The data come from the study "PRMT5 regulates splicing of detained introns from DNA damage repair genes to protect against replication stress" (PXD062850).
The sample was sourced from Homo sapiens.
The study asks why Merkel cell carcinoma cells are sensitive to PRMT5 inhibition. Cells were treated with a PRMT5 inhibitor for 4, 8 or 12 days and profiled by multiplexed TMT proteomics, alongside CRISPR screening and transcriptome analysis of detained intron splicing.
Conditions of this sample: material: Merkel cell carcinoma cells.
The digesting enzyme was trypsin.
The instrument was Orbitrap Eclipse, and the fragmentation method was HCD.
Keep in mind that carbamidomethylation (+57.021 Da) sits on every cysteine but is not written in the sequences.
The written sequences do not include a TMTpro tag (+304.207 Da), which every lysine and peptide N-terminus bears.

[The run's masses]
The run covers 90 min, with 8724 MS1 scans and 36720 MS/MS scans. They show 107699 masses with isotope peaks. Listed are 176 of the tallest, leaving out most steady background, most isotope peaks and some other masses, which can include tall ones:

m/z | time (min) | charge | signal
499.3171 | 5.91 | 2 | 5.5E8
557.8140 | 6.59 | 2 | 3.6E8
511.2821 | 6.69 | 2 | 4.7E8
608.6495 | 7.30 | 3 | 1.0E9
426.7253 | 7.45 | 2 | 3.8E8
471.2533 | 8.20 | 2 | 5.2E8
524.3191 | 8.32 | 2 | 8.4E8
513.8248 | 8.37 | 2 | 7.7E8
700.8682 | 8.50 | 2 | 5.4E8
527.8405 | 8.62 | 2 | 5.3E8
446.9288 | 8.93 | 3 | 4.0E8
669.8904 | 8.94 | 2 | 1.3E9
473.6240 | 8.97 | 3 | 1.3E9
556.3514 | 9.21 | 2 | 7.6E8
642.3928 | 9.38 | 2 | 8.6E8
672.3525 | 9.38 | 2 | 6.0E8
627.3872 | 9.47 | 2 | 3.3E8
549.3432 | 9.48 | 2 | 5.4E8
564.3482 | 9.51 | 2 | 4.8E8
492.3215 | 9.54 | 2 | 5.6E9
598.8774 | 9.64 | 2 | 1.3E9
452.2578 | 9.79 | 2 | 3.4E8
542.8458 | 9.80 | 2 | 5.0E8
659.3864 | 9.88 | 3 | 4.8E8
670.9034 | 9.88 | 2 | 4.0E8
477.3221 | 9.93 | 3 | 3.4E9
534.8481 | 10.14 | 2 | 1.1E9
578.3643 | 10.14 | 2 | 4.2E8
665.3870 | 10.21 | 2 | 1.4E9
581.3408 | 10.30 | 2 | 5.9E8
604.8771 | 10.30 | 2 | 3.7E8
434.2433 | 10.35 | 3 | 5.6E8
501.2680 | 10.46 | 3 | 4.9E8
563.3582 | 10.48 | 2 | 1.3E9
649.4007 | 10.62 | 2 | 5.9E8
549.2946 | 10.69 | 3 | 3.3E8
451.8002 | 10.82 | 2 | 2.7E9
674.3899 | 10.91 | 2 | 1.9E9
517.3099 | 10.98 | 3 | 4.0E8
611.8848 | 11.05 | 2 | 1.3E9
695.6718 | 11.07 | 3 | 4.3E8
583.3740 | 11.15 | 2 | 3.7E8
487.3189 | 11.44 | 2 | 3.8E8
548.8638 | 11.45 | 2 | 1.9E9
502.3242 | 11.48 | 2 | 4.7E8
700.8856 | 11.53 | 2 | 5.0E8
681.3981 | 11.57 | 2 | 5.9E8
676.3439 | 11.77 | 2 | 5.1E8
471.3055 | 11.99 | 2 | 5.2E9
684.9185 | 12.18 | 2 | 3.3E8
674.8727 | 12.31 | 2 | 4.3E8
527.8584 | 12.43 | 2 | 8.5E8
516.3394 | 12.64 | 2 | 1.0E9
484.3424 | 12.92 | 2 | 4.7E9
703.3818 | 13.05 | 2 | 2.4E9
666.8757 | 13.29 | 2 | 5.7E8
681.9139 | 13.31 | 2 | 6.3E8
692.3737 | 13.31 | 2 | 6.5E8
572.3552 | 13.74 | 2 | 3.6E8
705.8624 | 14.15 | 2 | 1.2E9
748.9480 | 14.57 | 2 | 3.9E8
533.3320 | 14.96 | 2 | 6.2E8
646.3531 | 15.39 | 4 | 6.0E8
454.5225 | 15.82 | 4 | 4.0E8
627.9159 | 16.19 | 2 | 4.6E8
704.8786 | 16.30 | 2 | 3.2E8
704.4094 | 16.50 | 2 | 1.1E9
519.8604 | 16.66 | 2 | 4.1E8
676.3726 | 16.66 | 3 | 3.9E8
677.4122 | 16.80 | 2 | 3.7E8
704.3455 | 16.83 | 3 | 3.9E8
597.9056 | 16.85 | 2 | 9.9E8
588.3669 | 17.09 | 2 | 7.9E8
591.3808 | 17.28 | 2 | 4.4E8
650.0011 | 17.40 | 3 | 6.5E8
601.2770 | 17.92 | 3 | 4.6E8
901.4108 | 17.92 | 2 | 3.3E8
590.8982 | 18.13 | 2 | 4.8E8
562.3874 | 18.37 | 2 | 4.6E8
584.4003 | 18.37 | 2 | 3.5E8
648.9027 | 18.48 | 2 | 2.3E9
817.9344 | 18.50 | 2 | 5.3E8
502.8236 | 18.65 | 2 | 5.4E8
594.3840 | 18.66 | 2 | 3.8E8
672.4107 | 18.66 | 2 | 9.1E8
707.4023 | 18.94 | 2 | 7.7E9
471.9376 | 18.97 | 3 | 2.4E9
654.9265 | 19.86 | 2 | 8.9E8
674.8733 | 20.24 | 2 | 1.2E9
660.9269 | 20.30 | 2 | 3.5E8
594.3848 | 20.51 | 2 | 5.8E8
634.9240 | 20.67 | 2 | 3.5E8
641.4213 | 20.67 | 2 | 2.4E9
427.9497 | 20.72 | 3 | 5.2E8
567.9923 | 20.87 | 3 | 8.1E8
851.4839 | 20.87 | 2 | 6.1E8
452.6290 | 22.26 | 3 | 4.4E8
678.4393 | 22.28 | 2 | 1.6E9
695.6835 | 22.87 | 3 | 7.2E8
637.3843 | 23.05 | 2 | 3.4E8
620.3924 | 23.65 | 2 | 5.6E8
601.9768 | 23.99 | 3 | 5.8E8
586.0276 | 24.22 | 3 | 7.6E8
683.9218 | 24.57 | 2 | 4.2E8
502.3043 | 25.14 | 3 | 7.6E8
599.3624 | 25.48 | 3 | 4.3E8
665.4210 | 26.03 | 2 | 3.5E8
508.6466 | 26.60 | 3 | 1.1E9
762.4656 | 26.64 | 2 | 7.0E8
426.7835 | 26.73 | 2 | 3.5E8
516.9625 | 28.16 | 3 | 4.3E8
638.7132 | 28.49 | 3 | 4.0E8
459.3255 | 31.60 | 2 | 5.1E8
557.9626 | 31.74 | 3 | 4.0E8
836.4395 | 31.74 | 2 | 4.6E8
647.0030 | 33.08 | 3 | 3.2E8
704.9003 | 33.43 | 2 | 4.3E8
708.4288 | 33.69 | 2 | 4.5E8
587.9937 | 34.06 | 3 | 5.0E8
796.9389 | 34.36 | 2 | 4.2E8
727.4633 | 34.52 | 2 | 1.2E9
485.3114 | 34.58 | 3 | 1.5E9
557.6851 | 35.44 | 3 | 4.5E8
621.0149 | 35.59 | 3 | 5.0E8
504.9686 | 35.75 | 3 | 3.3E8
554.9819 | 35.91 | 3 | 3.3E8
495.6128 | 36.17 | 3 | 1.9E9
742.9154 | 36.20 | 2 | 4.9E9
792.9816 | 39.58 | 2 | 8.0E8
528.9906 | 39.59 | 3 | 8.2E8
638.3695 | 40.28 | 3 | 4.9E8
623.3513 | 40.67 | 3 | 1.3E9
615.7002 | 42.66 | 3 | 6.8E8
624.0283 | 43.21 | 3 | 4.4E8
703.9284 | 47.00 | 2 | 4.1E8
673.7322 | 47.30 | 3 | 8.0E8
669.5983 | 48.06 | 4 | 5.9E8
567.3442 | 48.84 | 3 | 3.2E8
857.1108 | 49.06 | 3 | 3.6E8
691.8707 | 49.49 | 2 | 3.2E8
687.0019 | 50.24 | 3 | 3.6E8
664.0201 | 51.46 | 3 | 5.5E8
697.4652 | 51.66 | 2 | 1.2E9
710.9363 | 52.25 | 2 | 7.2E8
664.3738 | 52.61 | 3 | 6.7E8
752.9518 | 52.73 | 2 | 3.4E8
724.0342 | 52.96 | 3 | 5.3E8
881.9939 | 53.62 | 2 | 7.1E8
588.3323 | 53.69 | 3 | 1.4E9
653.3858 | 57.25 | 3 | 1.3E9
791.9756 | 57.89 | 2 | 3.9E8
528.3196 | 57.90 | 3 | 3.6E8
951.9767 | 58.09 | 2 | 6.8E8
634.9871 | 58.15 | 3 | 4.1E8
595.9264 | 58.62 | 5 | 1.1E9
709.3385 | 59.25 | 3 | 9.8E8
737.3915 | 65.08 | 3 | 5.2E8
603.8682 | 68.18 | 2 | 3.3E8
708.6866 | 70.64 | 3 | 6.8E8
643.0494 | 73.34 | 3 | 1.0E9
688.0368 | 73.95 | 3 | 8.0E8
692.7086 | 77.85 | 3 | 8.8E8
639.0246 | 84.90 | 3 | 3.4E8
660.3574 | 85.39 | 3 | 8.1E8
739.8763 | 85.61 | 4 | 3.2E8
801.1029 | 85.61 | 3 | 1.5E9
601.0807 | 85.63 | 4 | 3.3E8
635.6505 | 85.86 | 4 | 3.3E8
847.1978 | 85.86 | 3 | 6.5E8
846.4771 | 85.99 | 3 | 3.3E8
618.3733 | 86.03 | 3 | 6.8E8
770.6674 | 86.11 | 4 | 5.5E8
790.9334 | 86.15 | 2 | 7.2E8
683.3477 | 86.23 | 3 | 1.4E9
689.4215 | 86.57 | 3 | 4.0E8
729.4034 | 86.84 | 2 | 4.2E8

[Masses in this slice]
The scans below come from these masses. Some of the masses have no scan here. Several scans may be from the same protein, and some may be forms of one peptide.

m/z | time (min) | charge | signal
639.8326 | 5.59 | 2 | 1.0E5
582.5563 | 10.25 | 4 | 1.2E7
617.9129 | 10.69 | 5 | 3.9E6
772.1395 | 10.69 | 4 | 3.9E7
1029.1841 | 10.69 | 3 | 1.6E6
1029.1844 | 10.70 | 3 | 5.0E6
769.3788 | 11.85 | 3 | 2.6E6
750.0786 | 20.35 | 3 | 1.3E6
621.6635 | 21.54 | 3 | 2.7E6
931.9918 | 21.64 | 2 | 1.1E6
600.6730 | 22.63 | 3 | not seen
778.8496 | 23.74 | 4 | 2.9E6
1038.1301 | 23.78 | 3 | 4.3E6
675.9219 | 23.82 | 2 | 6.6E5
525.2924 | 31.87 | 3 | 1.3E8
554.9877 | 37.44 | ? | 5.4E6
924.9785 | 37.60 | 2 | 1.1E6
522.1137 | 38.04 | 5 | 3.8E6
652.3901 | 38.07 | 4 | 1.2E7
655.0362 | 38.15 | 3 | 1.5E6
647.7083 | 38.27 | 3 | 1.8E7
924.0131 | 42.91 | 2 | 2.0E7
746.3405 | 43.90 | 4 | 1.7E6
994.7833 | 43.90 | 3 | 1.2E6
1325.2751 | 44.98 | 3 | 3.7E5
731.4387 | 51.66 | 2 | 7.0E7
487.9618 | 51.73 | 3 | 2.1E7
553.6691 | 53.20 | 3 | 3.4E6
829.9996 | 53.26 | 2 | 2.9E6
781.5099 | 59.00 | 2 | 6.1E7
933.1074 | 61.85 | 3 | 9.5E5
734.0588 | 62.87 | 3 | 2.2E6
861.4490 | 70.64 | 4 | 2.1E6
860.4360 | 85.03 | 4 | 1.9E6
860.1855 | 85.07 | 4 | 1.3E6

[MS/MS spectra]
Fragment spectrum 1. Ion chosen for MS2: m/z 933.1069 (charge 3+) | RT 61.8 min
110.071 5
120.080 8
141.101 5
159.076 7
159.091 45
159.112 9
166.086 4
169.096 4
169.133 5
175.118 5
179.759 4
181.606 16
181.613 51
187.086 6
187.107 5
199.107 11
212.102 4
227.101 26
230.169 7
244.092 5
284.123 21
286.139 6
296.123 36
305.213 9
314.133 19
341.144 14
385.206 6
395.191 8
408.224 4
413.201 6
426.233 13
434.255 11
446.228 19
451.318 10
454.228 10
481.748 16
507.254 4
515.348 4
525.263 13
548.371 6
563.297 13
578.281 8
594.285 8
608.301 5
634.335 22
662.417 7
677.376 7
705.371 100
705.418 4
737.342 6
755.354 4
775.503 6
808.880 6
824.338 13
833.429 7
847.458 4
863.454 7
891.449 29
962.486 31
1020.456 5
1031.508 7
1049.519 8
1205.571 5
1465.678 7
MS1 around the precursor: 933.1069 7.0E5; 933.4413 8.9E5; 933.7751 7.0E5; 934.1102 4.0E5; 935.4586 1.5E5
What each peak is:
120.08 Imm-F
159.09 Imm-W
166.09 y1
244.09 internal-ADG
284.12 internal-PAD
286.14 internal-DGL
296.12 internal-PES-H2O
305.21 intact tag
314.13 internal-PES
341.14 internal-PADG
413.20 internal-PESV
434.26 b1
454.23 internal-PADGL
525.26 internal-PADGLA
563.30 b2
578.28 y5
634.34 b3
677.38 a4
705.37 b4
863.45 a5
891.45 b5
962.49 b6
1031.51 b7-H2O
1049.52 b7
1205.57 b9-H2O
1465.68 b12
Leading candidate: EEAAWASSSAGNPADGLATEPESVF (0.55); else EEAAWASSSAGNPAGDLATEPESVF (0.35)
The order of two neighbouring residues is in doubt.
Protein: Surfeit locus protein 6 (SURF6, O75683), if the peptide is right

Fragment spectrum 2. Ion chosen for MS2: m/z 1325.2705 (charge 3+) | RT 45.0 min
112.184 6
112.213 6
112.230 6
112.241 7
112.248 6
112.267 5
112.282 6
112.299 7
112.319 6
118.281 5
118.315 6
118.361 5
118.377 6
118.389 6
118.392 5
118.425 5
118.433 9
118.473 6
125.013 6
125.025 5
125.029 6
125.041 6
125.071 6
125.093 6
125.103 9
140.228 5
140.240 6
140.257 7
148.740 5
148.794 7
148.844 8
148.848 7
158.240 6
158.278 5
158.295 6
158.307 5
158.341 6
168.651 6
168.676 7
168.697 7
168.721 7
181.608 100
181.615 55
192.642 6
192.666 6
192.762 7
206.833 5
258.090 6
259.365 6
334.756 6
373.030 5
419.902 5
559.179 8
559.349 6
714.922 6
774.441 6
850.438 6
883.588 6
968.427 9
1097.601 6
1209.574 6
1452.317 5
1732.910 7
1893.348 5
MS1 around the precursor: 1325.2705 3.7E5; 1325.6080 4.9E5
What each peak is:
559.35 y5
774.44 y7
968.43 b7
1097.60 y10
1209.57 b9
Leading candidate: SMSEDGGLQESNPCADDFVSASTADVSHTNLGTIR via the M+1 peak (0.40); else SMSEDGGLQESN(deam)PCADDFVSASTADVSHTNLGTIR (0.20)
Either deamidation, or the instrument picked a heavier isotope.
Protein: Late secretory pathway protein AVL9 homolog (AVL9, Q8NBF6), if the peptide is right

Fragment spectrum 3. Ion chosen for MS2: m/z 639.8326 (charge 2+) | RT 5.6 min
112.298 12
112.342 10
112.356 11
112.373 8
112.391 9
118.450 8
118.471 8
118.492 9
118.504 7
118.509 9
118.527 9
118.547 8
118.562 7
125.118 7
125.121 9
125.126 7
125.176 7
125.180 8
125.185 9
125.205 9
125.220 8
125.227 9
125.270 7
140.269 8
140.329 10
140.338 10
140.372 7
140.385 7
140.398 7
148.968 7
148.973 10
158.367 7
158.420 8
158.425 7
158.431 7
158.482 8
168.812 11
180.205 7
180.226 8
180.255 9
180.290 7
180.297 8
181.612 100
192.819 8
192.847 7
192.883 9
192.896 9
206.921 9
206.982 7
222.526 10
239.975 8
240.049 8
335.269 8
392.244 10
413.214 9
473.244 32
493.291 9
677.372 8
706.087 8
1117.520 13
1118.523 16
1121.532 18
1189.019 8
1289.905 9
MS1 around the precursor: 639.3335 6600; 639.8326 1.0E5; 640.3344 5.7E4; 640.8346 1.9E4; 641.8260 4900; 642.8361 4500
What each peak is:
392.24 b1
473.24 y5
493.29 b2
677.37 b4
Leading candidate: STPSEPGSGR (0.60)
Protein: Hepatoma-derived growth factor (HDGF, P51858), if the peptide is right

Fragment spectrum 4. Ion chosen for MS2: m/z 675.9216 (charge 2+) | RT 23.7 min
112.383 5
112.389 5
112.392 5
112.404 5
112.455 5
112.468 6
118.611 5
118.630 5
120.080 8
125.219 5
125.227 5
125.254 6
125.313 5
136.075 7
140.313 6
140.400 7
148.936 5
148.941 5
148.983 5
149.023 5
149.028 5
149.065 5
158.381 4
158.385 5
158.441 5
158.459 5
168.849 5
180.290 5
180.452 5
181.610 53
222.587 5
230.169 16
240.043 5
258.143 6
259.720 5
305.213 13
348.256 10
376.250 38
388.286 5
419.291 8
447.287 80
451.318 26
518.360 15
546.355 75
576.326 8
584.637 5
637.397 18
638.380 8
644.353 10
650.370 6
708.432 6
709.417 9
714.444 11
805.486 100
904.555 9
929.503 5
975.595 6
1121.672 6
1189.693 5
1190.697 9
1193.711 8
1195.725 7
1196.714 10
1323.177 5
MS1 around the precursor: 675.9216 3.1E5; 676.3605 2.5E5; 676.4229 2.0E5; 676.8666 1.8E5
What each peak is:
305.21 intact tag
348.26 a1
376.25 b1
419.29 a2
447.29 b2
451.32 y1
518.36 a3
546.36 b3
637.40 y2
708.43 y3
714.44 b5
805.49 y4
904.56 y5
975.60 y6
Leading candidate: AAVPAWK (0.99)
Protein: Taperin (TPRN, Q4KMQ1)

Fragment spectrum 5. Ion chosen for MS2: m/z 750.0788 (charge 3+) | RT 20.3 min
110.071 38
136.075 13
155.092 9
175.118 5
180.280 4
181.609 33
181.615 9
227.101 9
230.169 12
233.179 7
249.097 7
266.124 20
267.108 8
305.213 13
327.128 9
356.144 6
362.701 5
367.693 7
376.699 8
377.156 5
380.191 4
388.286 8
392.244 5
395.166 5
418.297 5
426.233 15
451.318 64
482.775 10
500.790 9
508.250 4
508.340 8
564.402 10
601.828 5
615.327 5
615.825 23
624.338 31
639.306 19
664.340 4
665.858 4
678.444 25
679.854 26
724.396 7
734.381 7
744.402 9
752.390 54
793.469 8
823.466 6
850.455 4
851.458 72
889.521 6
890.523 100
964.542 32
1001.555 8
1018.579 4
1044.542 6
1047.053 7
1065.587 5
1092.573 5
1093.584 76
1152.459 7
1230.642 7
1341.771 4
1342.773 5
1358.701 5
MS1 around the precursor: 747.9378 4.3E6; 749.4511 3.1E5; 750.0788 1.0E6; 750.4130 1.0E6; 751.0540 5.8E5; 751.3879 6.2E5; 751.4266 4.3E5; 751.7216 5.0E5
What each peak is:
110.07 Imm-H
249.10 internal-EH-H2O
266.12 internal-HQ
267.11 internal-EH
305.21 intact tag
327.13 internal-PDN
377.16 internal-EHQ-H2O
380.19 internal-LEH
392.24 b1
395.17 internal-EHQ
451.32 y1
500.79 y6-H2O 2+
508.25 internal-LEHQ
564.40 y2
615.83 b8 2+
639.31 b3
678.44 y3
679.85 b9 2+
724.40 a4
734.38 b4-H2O
744.40 prec-NH3 3+
752.39 b4
793.47 y4
823.47 a5
851.46 b5
890.52 y5
964.54 b6
1001.56 y6-NH3
1018.58 y6
1065.59 a7
1093.58 b7
1230.64 b8
1358.70 b9
Leading candidate: SCSLVLEHQPDNIK (0.99)
Protein: Peptidyl-prolyl cis-trans isomerase FKBP8 (FKBP8, Q14318)

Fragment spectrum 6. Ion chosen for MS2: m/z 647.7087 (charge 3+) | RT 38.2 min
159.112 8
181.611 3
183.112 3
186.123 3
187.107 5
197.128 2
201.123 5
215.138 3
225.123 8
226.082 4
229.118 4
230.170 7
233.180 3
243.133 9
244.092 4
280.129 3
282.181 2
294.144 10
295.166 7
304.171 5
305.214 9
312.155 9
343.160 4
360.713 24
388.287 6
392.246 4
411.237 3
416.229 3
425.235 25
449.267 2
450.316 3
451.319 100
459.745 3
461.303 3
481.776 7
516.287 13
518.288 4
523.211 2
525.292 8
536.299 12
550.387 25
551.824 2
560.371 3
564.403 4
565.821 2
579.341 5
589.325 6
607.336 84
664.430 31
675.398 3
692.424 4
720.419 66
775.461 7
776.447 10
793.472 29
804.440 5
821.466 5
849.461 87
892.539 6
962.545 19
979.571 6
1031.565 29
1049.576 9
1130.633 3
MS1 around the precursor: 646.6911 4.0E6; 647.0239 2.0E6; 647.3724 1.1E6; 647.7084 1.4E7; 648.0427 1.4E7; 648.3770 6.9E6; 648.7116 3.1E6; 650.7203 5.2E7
What each peak is:
159.11 internal-SV-CO
183.11 internal-LS-H2O
187.11 internal-SV
201.12 internal-LS
215.14 internal-LE-CO
225.12 internal-LE-H2O
226.08 internal-EN-H2O
229.12 internal-VE
243.13 internal-LE
244.09 internal-EN
305.21 intact tag
343.16 internal-VEN
392.25 b1
449.27 b2
451.32 y1
481.78 y6-NH3 2+
518.29 b3-H2O
536.30 b3
550.39 y2
579.34 a4
589.33 b4-H2O
607.34 b4
664.43 y3
692.42 a5
720.42 b5
775.46 y4-H2O
776.45 y4-NH3
793.47 y4
821.47 a6
849.46 b6
892.54 y5
962.55 b7
979.57 y6
1031.57 b8-H2O
1049.58 b8
1130.63 b9-H2O
Leading candidate: SGSALELSVENVK (0.99)
Protein: Protein phosphatase 1B (PPM1B, O75688)

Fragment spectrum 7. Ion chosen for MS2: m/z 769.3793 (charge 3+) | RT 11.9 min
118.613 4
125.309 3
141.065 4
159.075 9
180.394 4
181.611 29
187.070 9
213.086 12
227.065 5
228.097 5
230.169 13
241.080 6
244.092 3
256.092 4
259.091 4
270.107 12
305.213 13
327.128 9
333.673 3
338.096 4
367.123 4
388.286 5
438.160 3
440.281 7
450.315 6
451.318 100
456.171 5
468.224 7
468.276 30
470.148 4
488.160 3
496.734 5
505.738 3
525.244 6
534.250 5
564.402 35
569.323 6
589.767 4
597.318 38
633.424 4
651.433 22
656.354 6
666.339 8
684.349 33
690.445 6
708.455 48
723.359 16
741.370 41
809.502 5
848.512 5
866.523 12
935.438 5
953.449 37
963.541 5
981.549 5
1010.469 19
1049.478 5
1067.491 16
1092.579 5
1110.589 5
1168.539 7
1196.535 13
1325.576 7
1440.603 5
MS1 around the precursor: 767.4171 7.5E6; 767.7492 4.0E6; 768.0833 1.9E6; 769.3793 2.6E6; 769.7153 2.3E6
What each peak is:
141.07 internal-GT-H2O
159.08 internal-GT
187.07 internal-GE
213.09 internal-PD
241.08 internal-EE-H2O
244.09 internal-GGE
259.09 internal-EE
270.11 internal-GPD
305.21 intact tag
327.13 internal-GPDG
440.28 a1
451.32 y1
456.17 internal-PDGGE
468.28 b1
564.40 y2
569.32 a2
597.32 b2
633.42 y3-H2O
651.43 y3
656.35 a3
666.34 b3-H2O
684.35 b3
690.45 y4-H2O
708.46 y4
723.36 b4-H2O
741.37 b4
809.50 y5
848.51 y6-H2O
866.52 y6
935.44 b6-H2O
953.45 b6
963.54 y7-H2O
981.55 y7
1010.47 b7
1049.48 b8-H2O
1067.49 b8
1092.58 y8-H2O
1110.59 y8
1168.54 a9
1196.54 b9
1325.58 b10
1440.60 b11
Leading candidate: YESGPDGGEEDGTGSLK (0.99)
Protein: Isoform N of Kinesin light chain 1 (KLC1, Q07866-6)

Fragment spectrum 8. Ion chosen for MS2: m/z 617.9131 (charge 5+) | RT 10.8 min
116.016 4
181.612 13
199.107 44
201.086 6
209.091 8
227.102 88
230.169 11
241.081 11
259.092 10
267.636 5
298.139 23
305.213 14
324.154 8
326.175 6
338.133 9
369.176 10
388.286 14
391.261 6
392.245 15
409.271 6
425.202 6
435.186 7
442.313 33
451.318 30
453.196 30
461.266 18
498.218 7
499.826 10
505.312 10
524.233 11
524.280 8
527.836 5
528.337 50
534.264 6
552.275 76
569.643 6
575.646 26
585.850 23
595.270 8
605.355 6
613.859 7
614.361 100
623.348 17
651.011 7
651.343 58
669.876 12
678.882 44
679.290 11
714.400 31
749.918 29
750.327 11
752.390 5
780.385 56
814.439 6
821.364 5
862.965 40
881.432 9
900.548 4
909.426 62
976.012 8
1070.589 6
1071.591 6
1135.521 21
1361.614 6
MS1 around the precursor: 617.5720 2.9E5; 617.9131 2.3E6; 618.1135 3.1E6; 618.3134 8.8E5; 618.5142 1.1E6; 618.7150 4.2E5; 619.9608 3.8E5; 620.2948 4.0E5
What each peak is:
199.11 internal-EP-CO
201.09 internal-EA
209.09 internal-EP-H2O
227.10 internal-EP
241.08 internal-EE-H2O
259.09 internal-EE
298.14 internal-PEA
305.21 intact tag
324.15 internal-PEP
369.18 internal-PEAA
392.25 b1
442.31 y2 2+
451.32 y1
453.20 internal-EPEP
498.22 internal-PEAAE
499.83 y3 2+
524.23 internal-PEPEA
524.28 a2
528.34 y4 2+
534.26 b2-H2O
552.28 b2
575.65 y11 3+
585.85 y5 2+
595.27 internal-PEPEAA
605.36 y6-H2O 2+
614.36 y6 2+
623.35 a3
651.01 y13 3+
651.34 b3
669.88 y7-H2O 2+
678.88 y7 2+
679.29 internal-PEPEPE
714.40 y8 2+
749.92 y9 2+
752.39 a4
780.39 b4
814.44 y10 2+
862.97 y11 2+
881.43 a5
909.43 b5
976.01 y13 2+
1135.52 b7
1361.61 b9
Leading candidate: SCVEEPEPEPEAAEGDGDKK (0.99)
Protein: Hepatoma-derived growth factor (HDGF, P51858)

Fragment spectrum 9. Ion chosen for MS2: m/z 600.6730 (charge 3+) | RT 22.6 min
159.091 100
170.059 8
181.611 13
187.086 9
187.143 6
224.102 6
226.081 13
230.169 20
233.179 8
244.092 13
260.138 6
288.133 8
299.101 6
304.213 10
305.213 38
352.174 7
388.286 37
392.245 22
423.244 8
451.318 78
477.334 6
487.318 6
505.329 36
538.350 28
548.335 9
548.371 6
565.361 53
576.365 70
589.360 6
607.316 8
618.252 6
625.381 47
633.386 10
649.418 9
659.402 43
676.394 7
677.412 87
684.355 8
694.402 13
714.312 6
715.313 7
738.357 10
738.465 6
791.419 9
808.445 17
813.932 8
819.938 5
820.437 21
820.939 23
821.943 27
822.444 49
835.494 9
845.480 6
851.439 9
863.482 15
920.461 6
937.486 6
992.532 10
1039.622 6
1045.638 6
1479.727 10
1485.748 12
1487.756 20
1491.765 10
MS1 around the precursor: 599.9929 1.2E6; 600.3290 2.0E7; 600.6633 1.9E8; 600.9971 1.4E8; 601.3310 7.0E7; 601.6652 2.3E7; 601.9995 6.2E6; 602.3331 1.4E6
What each peak is:
304.21 y2 2+
305.21 intact tag
451.32 y1
607.32 b3
738.36 b4
851.44 b5
Leading candidate: MNGMLLNDRK (0.75)
Protein: Polyadenylate-binding protein 1 (PABPC1, P11940) (or a close relative), if the peptide is right
Probable co-eluting peptide: SLATWENENK (3+), giving b2 505.33, y2 565.36, b3 576.37, b4 677.41, y3 694.40, y4 808.45, y5 937.49, b6 992.53

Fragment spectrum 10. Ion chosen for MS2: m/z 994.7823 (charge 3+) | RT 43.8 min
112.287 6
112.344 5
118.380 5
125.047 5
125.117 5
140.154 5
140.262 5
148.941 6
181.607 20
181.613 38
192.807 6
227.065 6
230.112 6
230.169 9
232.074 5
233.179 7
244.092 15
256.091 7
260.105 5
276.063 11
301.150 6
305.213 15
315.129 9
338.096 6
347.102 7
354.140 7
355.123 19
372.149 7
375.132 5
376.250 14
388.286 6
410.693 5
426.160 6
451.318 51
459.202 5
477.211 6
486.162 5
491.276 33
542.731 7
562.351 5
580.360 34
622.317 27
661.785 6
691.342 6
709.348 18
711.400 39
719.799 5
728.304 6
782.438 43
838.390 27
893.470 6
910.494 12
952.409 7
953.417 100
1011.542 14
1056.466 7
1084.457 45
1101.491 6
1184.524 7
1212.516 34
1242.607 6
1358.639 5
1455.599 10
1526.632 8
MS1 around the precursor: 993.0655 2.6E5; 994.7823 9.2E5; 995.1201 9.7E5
What each peak is:
230.11 internal-TQ
232.07 internal-CA
244.09 internal-QD
260.11 internal-MQ
276.06 internal-DC
301.15 internal-ATQ
305.21 intact tag
315.13 internal-QDA
347.10 internal-DCA
372.15 internal-QQD
375.13 internal-DMQ
376.25 b1
451.32 y1
491.28 b2
562.35 y2-H2O
580.36 y2
622.32 b3
691.34 b4-H2O
709.35 b4
711.40 y3
782.44 y4
838.39 b5
893.47 y5-NH3
910.49 y5
953.42 b6
1011.54 y6
1056.47 a7
1084.46 b7
1184.52 a8
1212.52 b8
1242.61 y8
1455.60 b10
1526.63 b11
Leading candidate: ADMSEDMQQDAVDCATQAMEK (0.99)
Protein: Dynein light chain 2, cytoplasmic (DYNLL2, Q96FJ2)

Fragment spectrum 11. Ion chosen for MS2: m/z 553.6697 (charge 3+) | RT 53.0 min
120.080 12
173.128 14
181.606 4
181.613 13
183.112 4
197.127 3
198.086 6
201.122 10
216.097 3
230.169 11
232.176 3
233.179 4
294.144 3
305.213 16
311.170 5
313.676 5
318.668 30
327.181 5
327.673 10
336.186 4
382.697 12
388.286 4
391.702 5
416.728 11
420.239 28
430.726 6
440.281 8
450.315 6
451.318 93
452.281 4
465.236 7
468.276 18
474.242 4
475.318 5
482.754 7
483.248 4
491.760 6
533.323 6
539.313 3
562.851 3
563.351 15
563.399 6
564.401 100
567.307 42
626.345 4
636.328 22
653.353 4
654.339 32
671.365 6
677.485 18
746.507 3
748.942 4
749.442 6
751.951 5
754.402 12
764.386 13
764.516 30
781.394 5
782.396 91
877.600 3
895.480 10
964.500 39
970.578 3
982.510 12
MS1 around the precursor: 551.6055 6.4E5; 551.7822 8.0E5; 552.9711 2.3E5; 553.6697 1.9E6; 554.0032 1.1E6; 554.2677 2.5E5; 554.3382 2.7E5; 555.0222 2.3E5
What each peak is:
120.08 Imm-F
173.13 internal-IS-CO
183.11 internal-IS-H2O
198.09 internal-SQ-H2O
201.12 internal-IS
216.10 internal-SQ
305.21 intact tag
420.24 b1
451.32 y1
539.31 a2
564.40 y2
567.31 b2
626.35 a3
636.33 b3-H2O
654.34 b3
677.49 y3
746.51 y4-H2O
754.40 a4
764.39 b4-H2O
764.52 y4
782.40 b4
877.60 y5
895.48 b5
964.50 b6-H2O
982.51 b6
Leading candidate: DFSQISILK (0.99)
Protein: Late secretory pathway protein AVL9 homolog (AVL9, Q8NBF6)

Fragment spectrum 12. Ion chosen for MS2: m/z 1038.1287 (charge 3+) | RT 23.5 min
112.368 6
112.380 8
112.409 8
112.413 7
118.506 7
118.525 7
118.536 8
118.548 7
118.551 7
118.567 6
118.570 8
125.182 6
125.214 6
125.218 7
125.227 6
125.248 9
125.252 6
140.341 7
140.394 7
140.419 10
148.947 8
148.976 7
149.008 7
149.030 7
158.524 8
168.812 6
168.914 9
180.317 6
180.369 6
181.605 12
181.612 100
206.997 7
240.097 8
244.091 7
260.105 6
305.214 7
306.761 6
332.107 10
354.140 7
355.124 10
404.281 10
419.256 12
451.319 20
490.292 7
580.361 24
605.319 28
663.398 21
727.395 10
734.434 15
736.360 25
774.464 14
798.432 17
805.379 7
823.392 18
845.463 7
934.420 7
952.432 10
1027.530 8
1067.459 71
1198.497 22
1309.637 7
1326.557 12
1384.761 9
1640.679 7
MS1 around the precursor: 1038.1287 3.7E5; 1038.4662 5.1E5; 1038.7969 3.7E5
What each peak is:
305.21 intact tag
332.11 internal-SED
419.26 b1
451.32 y1
490.29 b2
580.36 y2
605.32 b3
663.40 y3-CH4SO
727.40 y3
734.43 y4-CH4SO
736.36 b4
798.43 y4
805.38 b5-H2O
823.39 b5
934.42 b6-H2O
952.43 b6
1027.53 y6
1067.46 b7
1198.50 b8
1309.64 y9-CH4SO
1326.56 b9
1640.68 b12
Leading candidate: NADMSEDMQQDAVDCATQAM(ox)EK (0.99)
Protein: Dynein light chain 2, cytoplasmic (DYNLL2, Q96FJ2)

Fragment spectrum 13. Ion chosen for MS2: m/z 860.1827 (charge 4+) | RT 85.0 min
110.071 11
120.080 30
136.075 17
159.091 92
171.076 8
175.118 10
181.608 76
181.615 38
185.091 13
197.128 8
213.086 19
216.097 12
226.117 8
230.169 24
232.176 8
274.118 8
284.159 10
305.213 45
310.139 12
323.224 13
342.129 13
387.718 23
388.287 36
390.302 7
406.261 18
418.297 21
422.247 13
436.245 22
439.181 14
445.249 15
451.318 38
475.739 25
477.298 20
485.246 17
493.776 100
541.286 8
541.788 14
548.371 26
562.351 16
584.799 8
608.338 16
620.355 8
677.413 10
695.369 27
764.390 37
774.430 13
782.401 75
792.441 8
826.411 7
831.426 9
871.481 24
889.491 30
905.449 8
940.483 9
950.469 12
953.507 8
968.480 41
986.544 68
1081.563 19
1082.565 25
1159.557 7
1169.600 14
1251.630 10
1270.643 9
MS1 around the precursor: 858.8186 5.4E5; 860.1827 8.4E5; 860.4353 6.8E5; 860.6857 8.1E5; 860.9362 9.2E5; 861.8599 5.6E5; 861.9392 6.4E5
What each peak is:
120.08 Imm-F
159.09 Imm-W
185.09 internal-PD-CO
213.09 internal-PD
216.10 internal-SQ
274.12 internal-SW
305.21 intact tag
310.14 internal-PPD
342.13 internal-PDE
387.72 y4-H2O 2+
406.26 b1
436.25 y5-H2O 2+
439.18 internal-EPPD
445.25 y5 2+
477.30 b2
493.78 y6 2+
548.37 y2
562.35 internal-EK
608.34 b3
677.41 y3
695.37 b4
764.39 b5-H2O
774.43 y4-H2O
782.40 b5
792.44 y4
871.48 y5-H2O
889.49 y5
940.48 a6
950.47 b6-H2O
968.48 b6
986.54 y6
1081.56 b7
1082.57 b7 iso1
1251.63 b9-H2O
Leading candidate: TAMSSWLSTFTTSTSQSLTEPPDEKP (0.90)
Protein: Late secretory pathway protein AVL9 homolog (AVL9, Q8NBF6)

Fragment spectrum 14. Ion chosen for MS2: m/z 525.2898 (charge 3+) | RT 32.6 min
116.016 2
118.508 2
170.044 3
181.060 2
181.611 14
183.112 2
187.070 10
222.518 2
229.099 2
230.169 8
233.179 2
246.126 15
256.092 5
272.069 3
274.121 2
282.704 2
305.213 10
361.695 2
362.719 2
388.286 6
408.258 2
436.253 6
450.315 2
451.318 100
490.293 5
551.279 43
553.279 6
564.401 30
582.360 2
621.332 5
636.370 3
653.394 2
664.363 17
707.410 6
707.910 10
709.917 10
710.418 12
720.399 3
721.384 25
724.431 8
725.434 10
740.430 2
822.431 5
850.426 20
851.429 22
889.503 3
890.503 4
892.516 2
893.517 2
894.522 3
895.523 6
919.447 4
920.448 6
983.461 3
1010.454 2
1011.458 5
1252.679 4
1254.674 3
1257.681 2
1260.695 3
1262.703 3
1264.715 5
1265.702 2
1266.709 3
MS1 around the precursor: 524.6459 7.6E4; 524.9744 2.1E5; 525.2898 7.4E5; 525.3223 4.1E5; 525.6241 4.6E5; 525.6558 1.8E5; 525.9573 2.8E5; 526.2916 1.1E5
What each peak is:
187.07 internal-GE
246.13 internal-CL-CO
274.12 internal-CL
282.70 y2 2+
305.21 intact tag
362.72 y3 2+
408.26 a1
436.25 b1
451.32 y1
551.28 b2
564.40 y2
636.37 a3
664.36 b3
707.41 y3-NH3
721.38 b4
724.43 y3
822.43 a5
850.43 b5
1010.45 b6
Leading candidate: MDLGECLK (0.99)
Protein: Putative RNA-binding protein Luc7-like 2 (LUC7L2, Q9Y383)

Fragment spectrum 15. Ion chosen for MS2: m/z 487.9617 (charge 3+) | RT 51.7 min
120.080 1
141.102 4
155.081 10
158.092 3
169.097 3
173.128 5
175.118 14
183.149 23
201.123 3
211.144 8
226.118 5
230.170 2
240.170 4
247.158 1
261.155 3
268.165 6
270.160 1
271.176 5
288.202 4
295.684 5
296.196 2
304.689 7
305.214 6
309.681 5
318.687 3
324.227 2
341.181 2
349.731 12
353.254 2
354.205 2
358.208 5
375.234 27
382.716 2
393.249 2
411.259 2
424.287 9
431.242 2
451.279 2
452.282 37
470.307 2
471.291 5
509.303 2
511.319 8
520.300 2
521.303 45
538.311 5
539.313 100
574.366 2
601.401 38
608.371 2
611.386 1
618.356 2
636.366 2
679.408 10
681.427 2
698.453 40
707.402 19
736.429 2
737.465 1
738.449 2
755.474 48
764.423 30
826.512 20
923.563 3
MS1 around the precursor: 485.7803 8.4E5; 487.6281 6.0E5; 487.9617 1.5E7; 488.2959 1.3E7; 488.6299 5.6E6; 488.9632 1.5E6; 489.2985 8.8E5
What each peak is:
120.08 Imm-F
141.10 internal-PA-CO
155.08 internal-GP
158.09 y1-NH3
169.10 internal-PA
173.13 internal-LS-CO
175.12 y1
183.15 internal-PI-CO
201.12 internal-LS
211.14 internal-PI
226.12 internal-PAG
268.17 internal-GPI
271.18 y2-NH3
288.20 y2
305.21 intact tag
324.23 internal-PIL
349.73 y6 2+
358.21 y3-NH3
375.23 y3
411.26 internal-PILS
424.29 a1
452.28 b1
470.31 y4-H2O
471.29 y4-NH3
511.32 a2
521.30 b2-H2O
539.31 b2
601.40 y5
608.37 a3
618.36 b3-H2O
636.37 b3
679.41 a4
681.43 y6-NH3
698.45 y6
707.40 b4
736.43 a5
737.47 y7-H2O
738.45 y7-NH3
755.47 y7
764.42 b5
826.51 y8
923.56 y9
Leading candidate: FSPAGPILSIR (0.99)
Protein: Polyadenylate-binding protein 1 (PABPC1, P11940) (or a close relative)

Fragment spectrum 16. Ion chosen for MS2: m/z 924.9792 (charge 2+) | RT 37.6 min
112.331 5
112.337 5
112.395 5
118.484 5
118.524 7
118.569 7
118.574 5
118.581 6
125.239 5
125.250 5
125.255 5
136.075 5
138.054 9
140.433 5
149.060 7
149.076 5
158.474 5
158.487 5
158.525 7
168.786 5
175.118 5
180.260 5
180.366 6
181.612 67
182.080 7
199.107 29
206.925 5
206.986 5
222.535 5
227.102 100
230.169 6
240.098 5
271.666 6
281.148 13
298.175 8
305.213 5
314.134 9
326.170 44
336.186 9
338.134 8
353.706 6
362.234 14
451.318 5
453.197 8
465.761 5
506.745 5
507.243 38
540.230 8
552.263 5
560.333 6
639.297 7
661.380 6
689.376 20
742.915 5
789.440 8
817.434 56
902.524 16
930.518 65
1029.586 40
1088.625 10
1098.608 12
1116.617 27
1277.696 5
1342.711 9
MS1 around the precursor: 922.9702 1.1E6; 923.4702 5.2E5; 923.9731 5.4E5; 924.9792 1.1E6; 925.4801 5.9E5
What each peak is:
136.08 Imm-Y
182.08 y1
281.15 y2
305.21 intact tag
314.13 internal-SPE
326.17 internal-PEV
362.23 b1
453.20 internal-PEPE
507.24 y4
552.26 internal-PEPEV
560.33 b3
661.38 a4
689.38 b4
789.44 a5
817.43 b5
902.52 a6
930.52 b6
1029.59 b7
1088.63 a8
1098.61 b8-H2O
1116.62 b8
1342.71 b10
Leading candidate: GPTEQLVSPEPEVY (0.99)
Protein: Protein phosphatase 1B (PPM1B, O75688)

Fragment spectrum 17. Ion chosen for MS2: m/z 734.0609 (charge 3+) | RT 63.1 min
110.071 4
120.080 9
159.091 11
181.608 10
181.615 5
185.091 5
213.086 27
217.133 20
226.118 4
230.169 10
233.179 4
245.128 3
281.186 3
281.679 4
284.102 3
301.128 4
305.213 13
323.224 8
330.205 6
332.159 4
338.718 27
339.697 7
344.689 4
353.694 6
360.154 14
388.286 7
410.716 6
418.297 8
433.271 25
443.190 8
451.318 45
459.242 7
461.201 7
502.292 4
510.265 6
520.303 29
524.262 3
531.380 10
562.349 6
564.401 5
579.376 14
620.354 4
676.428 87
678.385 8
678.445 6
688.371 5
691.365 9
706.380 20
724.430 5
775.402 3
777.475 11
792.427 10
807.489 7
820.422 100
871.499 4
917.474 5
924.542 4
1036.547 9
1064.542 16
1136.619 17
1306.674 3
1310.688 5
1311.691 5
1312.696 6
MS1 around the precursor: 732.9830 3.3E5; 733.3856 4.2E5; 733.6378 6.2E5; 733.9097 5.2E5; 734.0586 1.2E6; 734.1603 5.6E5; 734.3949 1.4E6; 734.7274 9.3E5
What each peak is:
120.08 Imm-F
159.09 Imm-W
185.09 internal-PD-CO
213.09 internal-PD
217.13 internal-PF-CO
226.12 internal-PQ
245.13 internal-PF
281.68 y2-NH3 2+
301.13 internal-WN
305.21 intact tag
330.21 y3-NH3 2+
338.72 y3 2+
360.15 internal-FPD
433.27 b1
451.32 y1
461.20 internal-PDFT
502.29 b2-H2O
520.30 b2
562.35 y2-NH3
579.38 y2
676.43 y3
678.39 a3
688.37 b3-H2O
706.38 b3
777.48 y4
792.43 a4
820.42 b4
917.47 b5
924.54 y5
1036.55 a6
1064.54 b6
1136.62 y7
Leading candidate: QSWNPFPDFTPQK (0.99)
Protein: Zinc fingers and homeoboxes protein 1 (ZHX1, Q9UKY1)

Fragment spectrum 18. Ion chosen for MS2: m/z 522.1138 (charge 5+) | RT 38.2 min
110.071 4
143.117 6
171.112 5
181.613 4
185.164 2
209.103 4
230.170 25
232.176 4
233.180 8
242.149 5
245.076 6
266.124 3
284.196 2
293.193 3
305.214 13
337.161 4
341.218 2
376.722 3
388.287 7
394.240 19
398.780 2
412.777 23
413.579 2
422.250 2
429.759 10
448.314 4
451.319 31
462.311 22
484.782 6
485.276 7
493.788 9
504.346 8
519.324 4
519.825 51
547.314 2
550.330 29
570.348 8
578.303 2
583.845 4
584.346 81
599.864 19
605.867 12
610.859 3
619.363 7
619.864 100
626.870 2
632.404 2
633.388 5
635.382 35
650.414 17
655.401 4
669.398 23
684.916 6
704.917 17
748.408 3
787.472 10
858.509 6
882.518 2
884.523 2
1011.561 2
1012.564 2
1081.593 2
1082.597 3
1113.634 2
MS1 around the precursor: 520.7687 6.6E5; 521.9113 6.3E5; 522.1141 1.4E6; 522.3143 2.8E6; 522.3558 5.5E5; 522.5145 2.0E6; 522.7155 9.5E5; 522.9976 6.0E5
What each peak is:
110.07 Imm-H
143.12 internal-AV-CO
171.11 internal-AV
209.10 internal-AH
242.15 internal-LQ
245.08 internal-DE
266.12 internal-HQ
284.20 internal-AVL
305.21 intact tag
337.16 internal-QAH
341.22 internal-VLQ
394.24 y4 2+
412.78 b2 2+
429.76 y5 2+
451.32 y1
462.31 b3 2+
485.28 y6-NH3 2+
493.79 y6 2+
504.35 y2-H2O
519.83 b4 2+
550.33 y7 2+
584.35 b5 2+
599.86 y8 2+
610.86 b6-H2O 2+
619.86 b6 2+
626.87 y9-NH3 2+
632.40 y3-H2O
633.39 y3-NH3
635.38 y9 2+
650.41 y3
669.40 b7 2+
684.92 y10 2+
704.92 b8 2+
787.47 y4
858.51 y5
Leading candidate: SKVDEAVAVLQAHQAK (0.99)
Protein: Polyadenylate-binding protein 1 (PABPC1, P11940) (or a close relative)

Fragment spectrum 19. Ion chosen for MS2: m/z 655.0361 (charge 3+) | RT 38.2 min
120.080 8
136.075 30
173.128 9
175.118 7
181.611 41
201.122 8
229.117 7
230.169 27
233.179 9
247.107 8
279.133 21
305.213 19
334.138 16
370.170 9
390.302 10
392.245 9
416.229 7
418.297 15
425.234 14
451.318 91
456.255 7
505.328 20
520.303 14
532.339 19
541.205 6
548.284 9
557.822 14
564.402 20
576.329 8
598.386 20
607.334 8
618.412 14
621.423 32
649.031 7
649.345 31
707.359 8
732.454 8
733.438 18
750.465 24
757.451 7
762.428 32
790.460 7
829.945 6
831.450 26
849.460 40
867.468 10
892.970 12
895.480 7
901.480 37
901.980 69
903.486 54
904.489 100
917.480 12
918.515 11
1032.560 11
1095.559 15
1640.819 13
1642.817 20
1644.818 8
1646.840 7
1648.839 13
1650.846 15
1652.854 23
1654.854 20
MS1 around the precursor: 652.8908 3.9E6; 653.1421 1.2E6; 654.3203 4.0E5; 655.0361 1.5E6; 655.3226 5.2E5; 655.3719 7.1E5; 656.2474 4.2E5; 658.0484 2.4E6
What each peak is:
136.08 Imm-Y
305.21 intact tag
392.25 b1
451.32 y1
520.30 b2
564.40 y2
621.42 y3
649.03 prec-NH3 3+
649.35 b3
732.45 y4-H2O
733.44 y4-NH3
750.47 y4
762.43 b4
831.45 b5-H2O
849.46 b5
1095.56 b7-H2O
Leading candidate: SQELSYTVEGLK via the M+1 peak (0.90)
Protein: Usherin (USH2A, O75445)

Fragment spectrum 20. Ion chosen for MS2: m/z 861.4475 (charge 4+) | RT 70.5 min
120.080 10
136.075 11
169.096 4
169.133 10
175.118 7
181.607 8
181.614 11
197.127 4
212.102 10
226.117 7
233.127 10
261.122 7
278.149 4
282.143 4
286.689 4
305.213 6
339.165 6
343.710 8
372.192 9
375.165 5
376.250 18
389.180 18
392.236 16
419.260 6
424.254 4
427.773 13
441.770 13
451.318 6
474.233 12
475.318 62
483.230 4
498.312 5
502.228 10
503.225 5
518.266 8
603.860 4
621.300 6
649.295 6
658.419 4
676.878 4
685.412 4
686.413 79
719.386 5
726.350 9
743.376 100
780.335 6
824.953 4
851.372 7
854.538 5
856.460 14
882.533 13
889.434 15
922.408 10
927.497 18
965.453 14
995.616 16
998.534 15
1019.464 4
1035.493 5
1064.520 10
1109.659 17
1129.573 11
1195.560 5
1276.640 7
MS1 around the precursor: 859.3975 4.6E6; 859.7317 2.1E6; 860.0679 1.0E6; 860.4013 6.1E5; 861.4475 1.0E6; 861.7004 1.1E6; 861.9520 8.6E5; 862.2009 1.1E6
What each peak is:
120.08 Imm-F
136.08 Imm-Y
169.10 internal-PA
169.13 internal-VP-CO
175.12 y1
197.13 internal-VP
212.10 internal-PN
226.12 internal-QP
233.13 internal-PY-CO
261.12 internal-PY
282.14 internal-PPS
305.21 intact tag
339.17 internal-PPSG
372.19 y6 2+
375.17 internal-NPY
376.25 b1
389.18 internal-PYQ
424.25 internal-NPVI
475.32 b2
502.23 internal-PPSGY
503.23 internal-NPYQ
518.27 y4
649.30 internal-PPSGYF
658.42 a4
686.41 b4
726.35 y6-NH3
743.38 y6
854.54 a6
856.46 y7
882.53 b6
889.43 y16 2+
927.50 y8
995.62 b7
998.53 y9
1109.66 b8
1129.57 y10
1276.64 y11
Leading candidate: AVPNPVINPYQPAPPSGYFMAAIPQTQNR (0.99)
Protein: Polyadenylate-binding protein 1 (PABPC1, P11940)

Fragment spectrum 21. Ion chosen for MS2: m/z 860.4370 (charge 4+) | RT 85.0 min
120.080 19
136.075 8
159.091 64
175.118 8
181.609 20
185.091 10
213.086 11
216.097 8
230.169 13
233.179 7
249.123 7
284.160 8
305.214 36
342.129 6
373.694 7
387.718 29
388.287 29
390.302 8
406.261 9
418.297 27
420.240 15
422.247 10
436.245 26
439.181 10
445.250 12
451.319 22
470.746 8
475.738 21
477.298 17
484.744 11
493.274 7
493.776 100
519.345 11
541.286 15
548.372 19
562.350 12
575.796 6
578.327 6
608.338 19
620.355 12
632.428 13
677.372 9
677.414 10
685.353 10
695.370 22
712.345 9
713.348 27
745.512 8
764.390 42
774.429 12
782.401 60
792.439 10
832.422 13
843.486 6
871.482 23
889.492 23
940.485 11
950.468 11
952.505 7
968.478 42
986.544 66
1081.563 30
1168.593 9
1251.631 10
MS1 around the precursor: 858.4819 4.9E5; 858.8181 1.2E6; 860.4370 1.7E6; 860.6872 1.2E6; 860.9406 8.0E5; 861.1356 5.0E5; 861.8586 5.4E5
What each peak is:
120.08 Imm-F
159.09 Imm-W
185.09 internal-PD-CO
213.09 internal-PD
216.10 internal-SQ
249.12 internal-TF
305.21 intact tag
342.13 internal-PDE
387.72 y4-H2O 2+
406.26 b1
436.25 y5-H2O 2+
439.18 internal-EPPD
445.25 y5 2+
477.30 b2
493.78 y6 2+
548.37 y2
562.35 internal-EK
608.34 b3
677.41 y3
695.37 b4
764.39 b5-H2O
774.43 y4-H2O
782.40 b5
792.44 y4
871.48 y5-H2O
889.49 y5
940.49 a6
950.47 b6-H2O
968.48 b6
986.54 y6
1081.56 b7
1168.59 b8
1251.63 b9-H2O
Leading candidate: TAMSSWLSTFTTSTSQSLTEPPDEKP via the M+1 peak (0.99)
Protein: Late secretory pathway protein AVL9 homolog (AVL9, Q8NBF6)

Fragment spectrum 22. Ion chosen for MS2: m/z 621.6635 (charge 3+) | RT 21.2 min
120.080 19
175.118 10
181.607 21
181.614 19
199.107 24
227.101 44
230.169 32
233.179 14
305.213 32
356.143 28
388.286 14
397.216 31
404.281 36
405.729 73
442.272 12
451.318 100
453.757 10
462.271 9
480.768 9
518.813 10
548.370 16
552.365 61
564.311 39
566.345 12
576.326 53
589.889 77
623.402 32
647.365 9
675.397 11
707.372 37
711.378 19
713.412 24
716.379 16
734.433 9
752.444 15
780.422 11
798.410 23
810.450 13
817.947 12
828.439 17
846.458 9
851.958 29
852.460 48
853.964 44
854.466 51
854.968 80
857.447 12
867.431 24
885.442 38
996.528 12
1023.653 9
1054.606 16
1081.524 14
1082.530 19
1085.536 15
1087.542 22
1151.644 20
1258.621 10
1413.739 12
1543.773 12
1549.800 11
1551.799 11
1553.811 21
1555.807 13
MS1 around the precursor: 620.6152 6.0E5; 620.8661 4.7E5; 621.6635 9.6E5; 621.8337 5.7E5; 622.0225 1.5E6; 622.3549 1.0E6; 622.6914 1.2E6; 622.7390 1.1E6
What each peak is:
120.08 Imm-F
305.21 intact tag
356.14 internal-PEE
404.28 b1
451.32 y1
480.77 y6-H2O 2+
552.37 y2
564.31 b2
623.40 y3
711.38 b3
734.43 y4-H2O
752.44 y4
798.41 b4
857.45 a5
867.43 b5-H2O
885.44 b5
Leading candidate: VCFSSPEEATK (0.99)
Protein: Polyadenylate-binding protein 1 (PABPC1, P11940) (or a close relative)

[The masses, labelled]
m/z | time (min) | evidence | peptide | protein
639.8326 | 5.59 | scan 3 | STPSEPGSGR (uncertain) | HDGF, if the peptide is right
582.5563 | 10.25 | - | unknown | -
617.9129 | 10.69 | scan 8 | SCVEEPEPEPEAAEGDGDKK | HDGF
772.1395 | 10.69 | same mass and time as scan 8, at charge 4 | SCVEEPEPEPEAAEGDGDKK | HDGF
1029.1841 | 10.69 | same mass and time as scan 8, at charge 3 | SCVEEPEPEPEAAEGDGDKK | HDGF
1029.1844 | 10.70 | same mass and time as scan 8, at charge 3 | SCVEEPEPEPEAAEGDGDKK | HDGF
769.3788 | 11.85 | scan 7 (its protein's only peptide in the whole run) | YESGPDGGEEDGTGSLK | KLC1 (rests on one peptide)
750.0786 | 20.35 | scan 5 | SCSLVLEHQPDNIK | FKBP8
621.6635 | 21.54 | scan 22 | VCFSSPEEATK | PABPC1 (or a close relative)
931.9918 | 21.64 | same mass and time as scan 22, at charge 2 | VCFSSPEEATK | PABPC1 (or a close relative)
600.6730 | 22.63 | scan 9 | MNGMLLNDRK (uncertain) | PABPC1 (or a close relative), if the peptide is right
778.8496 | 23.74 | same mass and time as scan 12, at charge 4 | NADMSEDMQQDAVDCATQAM(ox)EK | DYNLL2
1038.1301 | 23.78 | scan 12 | NADMSEDMQQDAVDCATQAM(ox)EK | DYNLL2
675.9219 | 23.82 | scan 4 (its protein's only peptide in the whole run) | AAVPAWK | TPRN (rests on one peptide)
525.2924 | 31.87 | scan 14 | MDLGECLK | LUC7L2
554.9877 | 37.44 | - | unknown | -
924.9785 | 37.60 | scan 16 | GPTEQLVSPEPEVY | PPM1B
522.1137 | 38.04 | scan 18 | SKVDEAVAVLQAHQAK | PABPC1 (or a close relative)
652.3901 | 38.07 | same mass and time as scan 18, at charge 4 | SKVDEAVAVLQAHQAK | PABPC1 (or a close relative)
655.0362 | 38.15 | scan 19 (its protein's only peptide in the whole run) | SQELSYTVEGLK via the M+1 peak | USH2A (rests on one peptide)
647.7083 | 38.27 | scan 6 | SGSALELSVENVK | PPM1B
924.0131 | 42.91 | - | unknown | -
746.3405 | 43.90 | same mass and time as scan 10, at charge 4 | ADMSEDMQQDAVDCATQAMEK | DYNLL2
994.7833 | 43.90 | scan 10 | ADMSEDMQQDAVDCATQAMEK | DYNLL2
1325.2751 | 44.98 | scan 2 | SMSEDGGLQESNPCADDFVSASTADVSHTNLGTIR via the M+1 peak (only a guess) | AVL9, if the peptide is right
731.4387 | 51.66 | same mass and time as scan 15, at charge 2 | FSPAGPILSIR | PABPC1 (or a close relative)
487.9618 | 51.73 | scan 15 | FSPAGPILSIR | PABPC1 (or a close relative)
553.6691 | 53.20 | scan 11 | DFSQISILK | AVL9
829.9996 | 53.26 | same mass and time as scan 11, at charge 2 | DFSQISILK | AVL9
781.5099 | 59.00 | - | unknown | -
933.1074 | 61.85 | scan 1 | EEAAWASSSAGNPADGLATEPESVF (uncertain) | SURF6, if the peptide is right
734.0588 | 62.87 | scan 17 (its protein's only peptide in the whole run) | QSWNPFPDFTPQK | ZHX1 (rests on one peptide)
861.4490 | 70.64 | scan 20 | AVPNPVINPYQPAPPSGYFMAAIPQTQNR | PABPC1
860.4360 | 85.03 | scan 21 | TAMSSWLSTFTTSTSQSLTEPPDEKP via the M+1 peak | AVL9
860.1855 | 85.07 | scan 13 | TAMSSWLSTFTTSTSQSLTEPPDEKP | AVL9

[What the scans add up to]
- Scans 6 and 16: 2 peptides of Protein phosphatase 1B (PPM1B, O75688). These scans cover residues 91-103 and 214-227 of its 479 residues.
- Scans 10 and 12: 2 peptides of Dynein light chain 2, cytoplasmic (DYNLL2, Q96FJ2). These scans cover residues 10-31 of its 89 residues.
- Scans 11, 13 and 21: 2 peptides of Late secretory pathway protein AVL9 homolog (AVL9, Q8NBF6). These scans cover residues 146-154 and 623-648 of its 648 residues. Scan 2 may belong here too.
- Scans 15, 18, 20 and 22: 4 peptides of Polyadenylate-binding protein 1 (PABPC1, P11940). These scans cover residues 31-41, 338-348, 391-419 and 605-620 of its 636 residues. 3 of the peptides could also come from a close relative. Scan 9 may belong here too.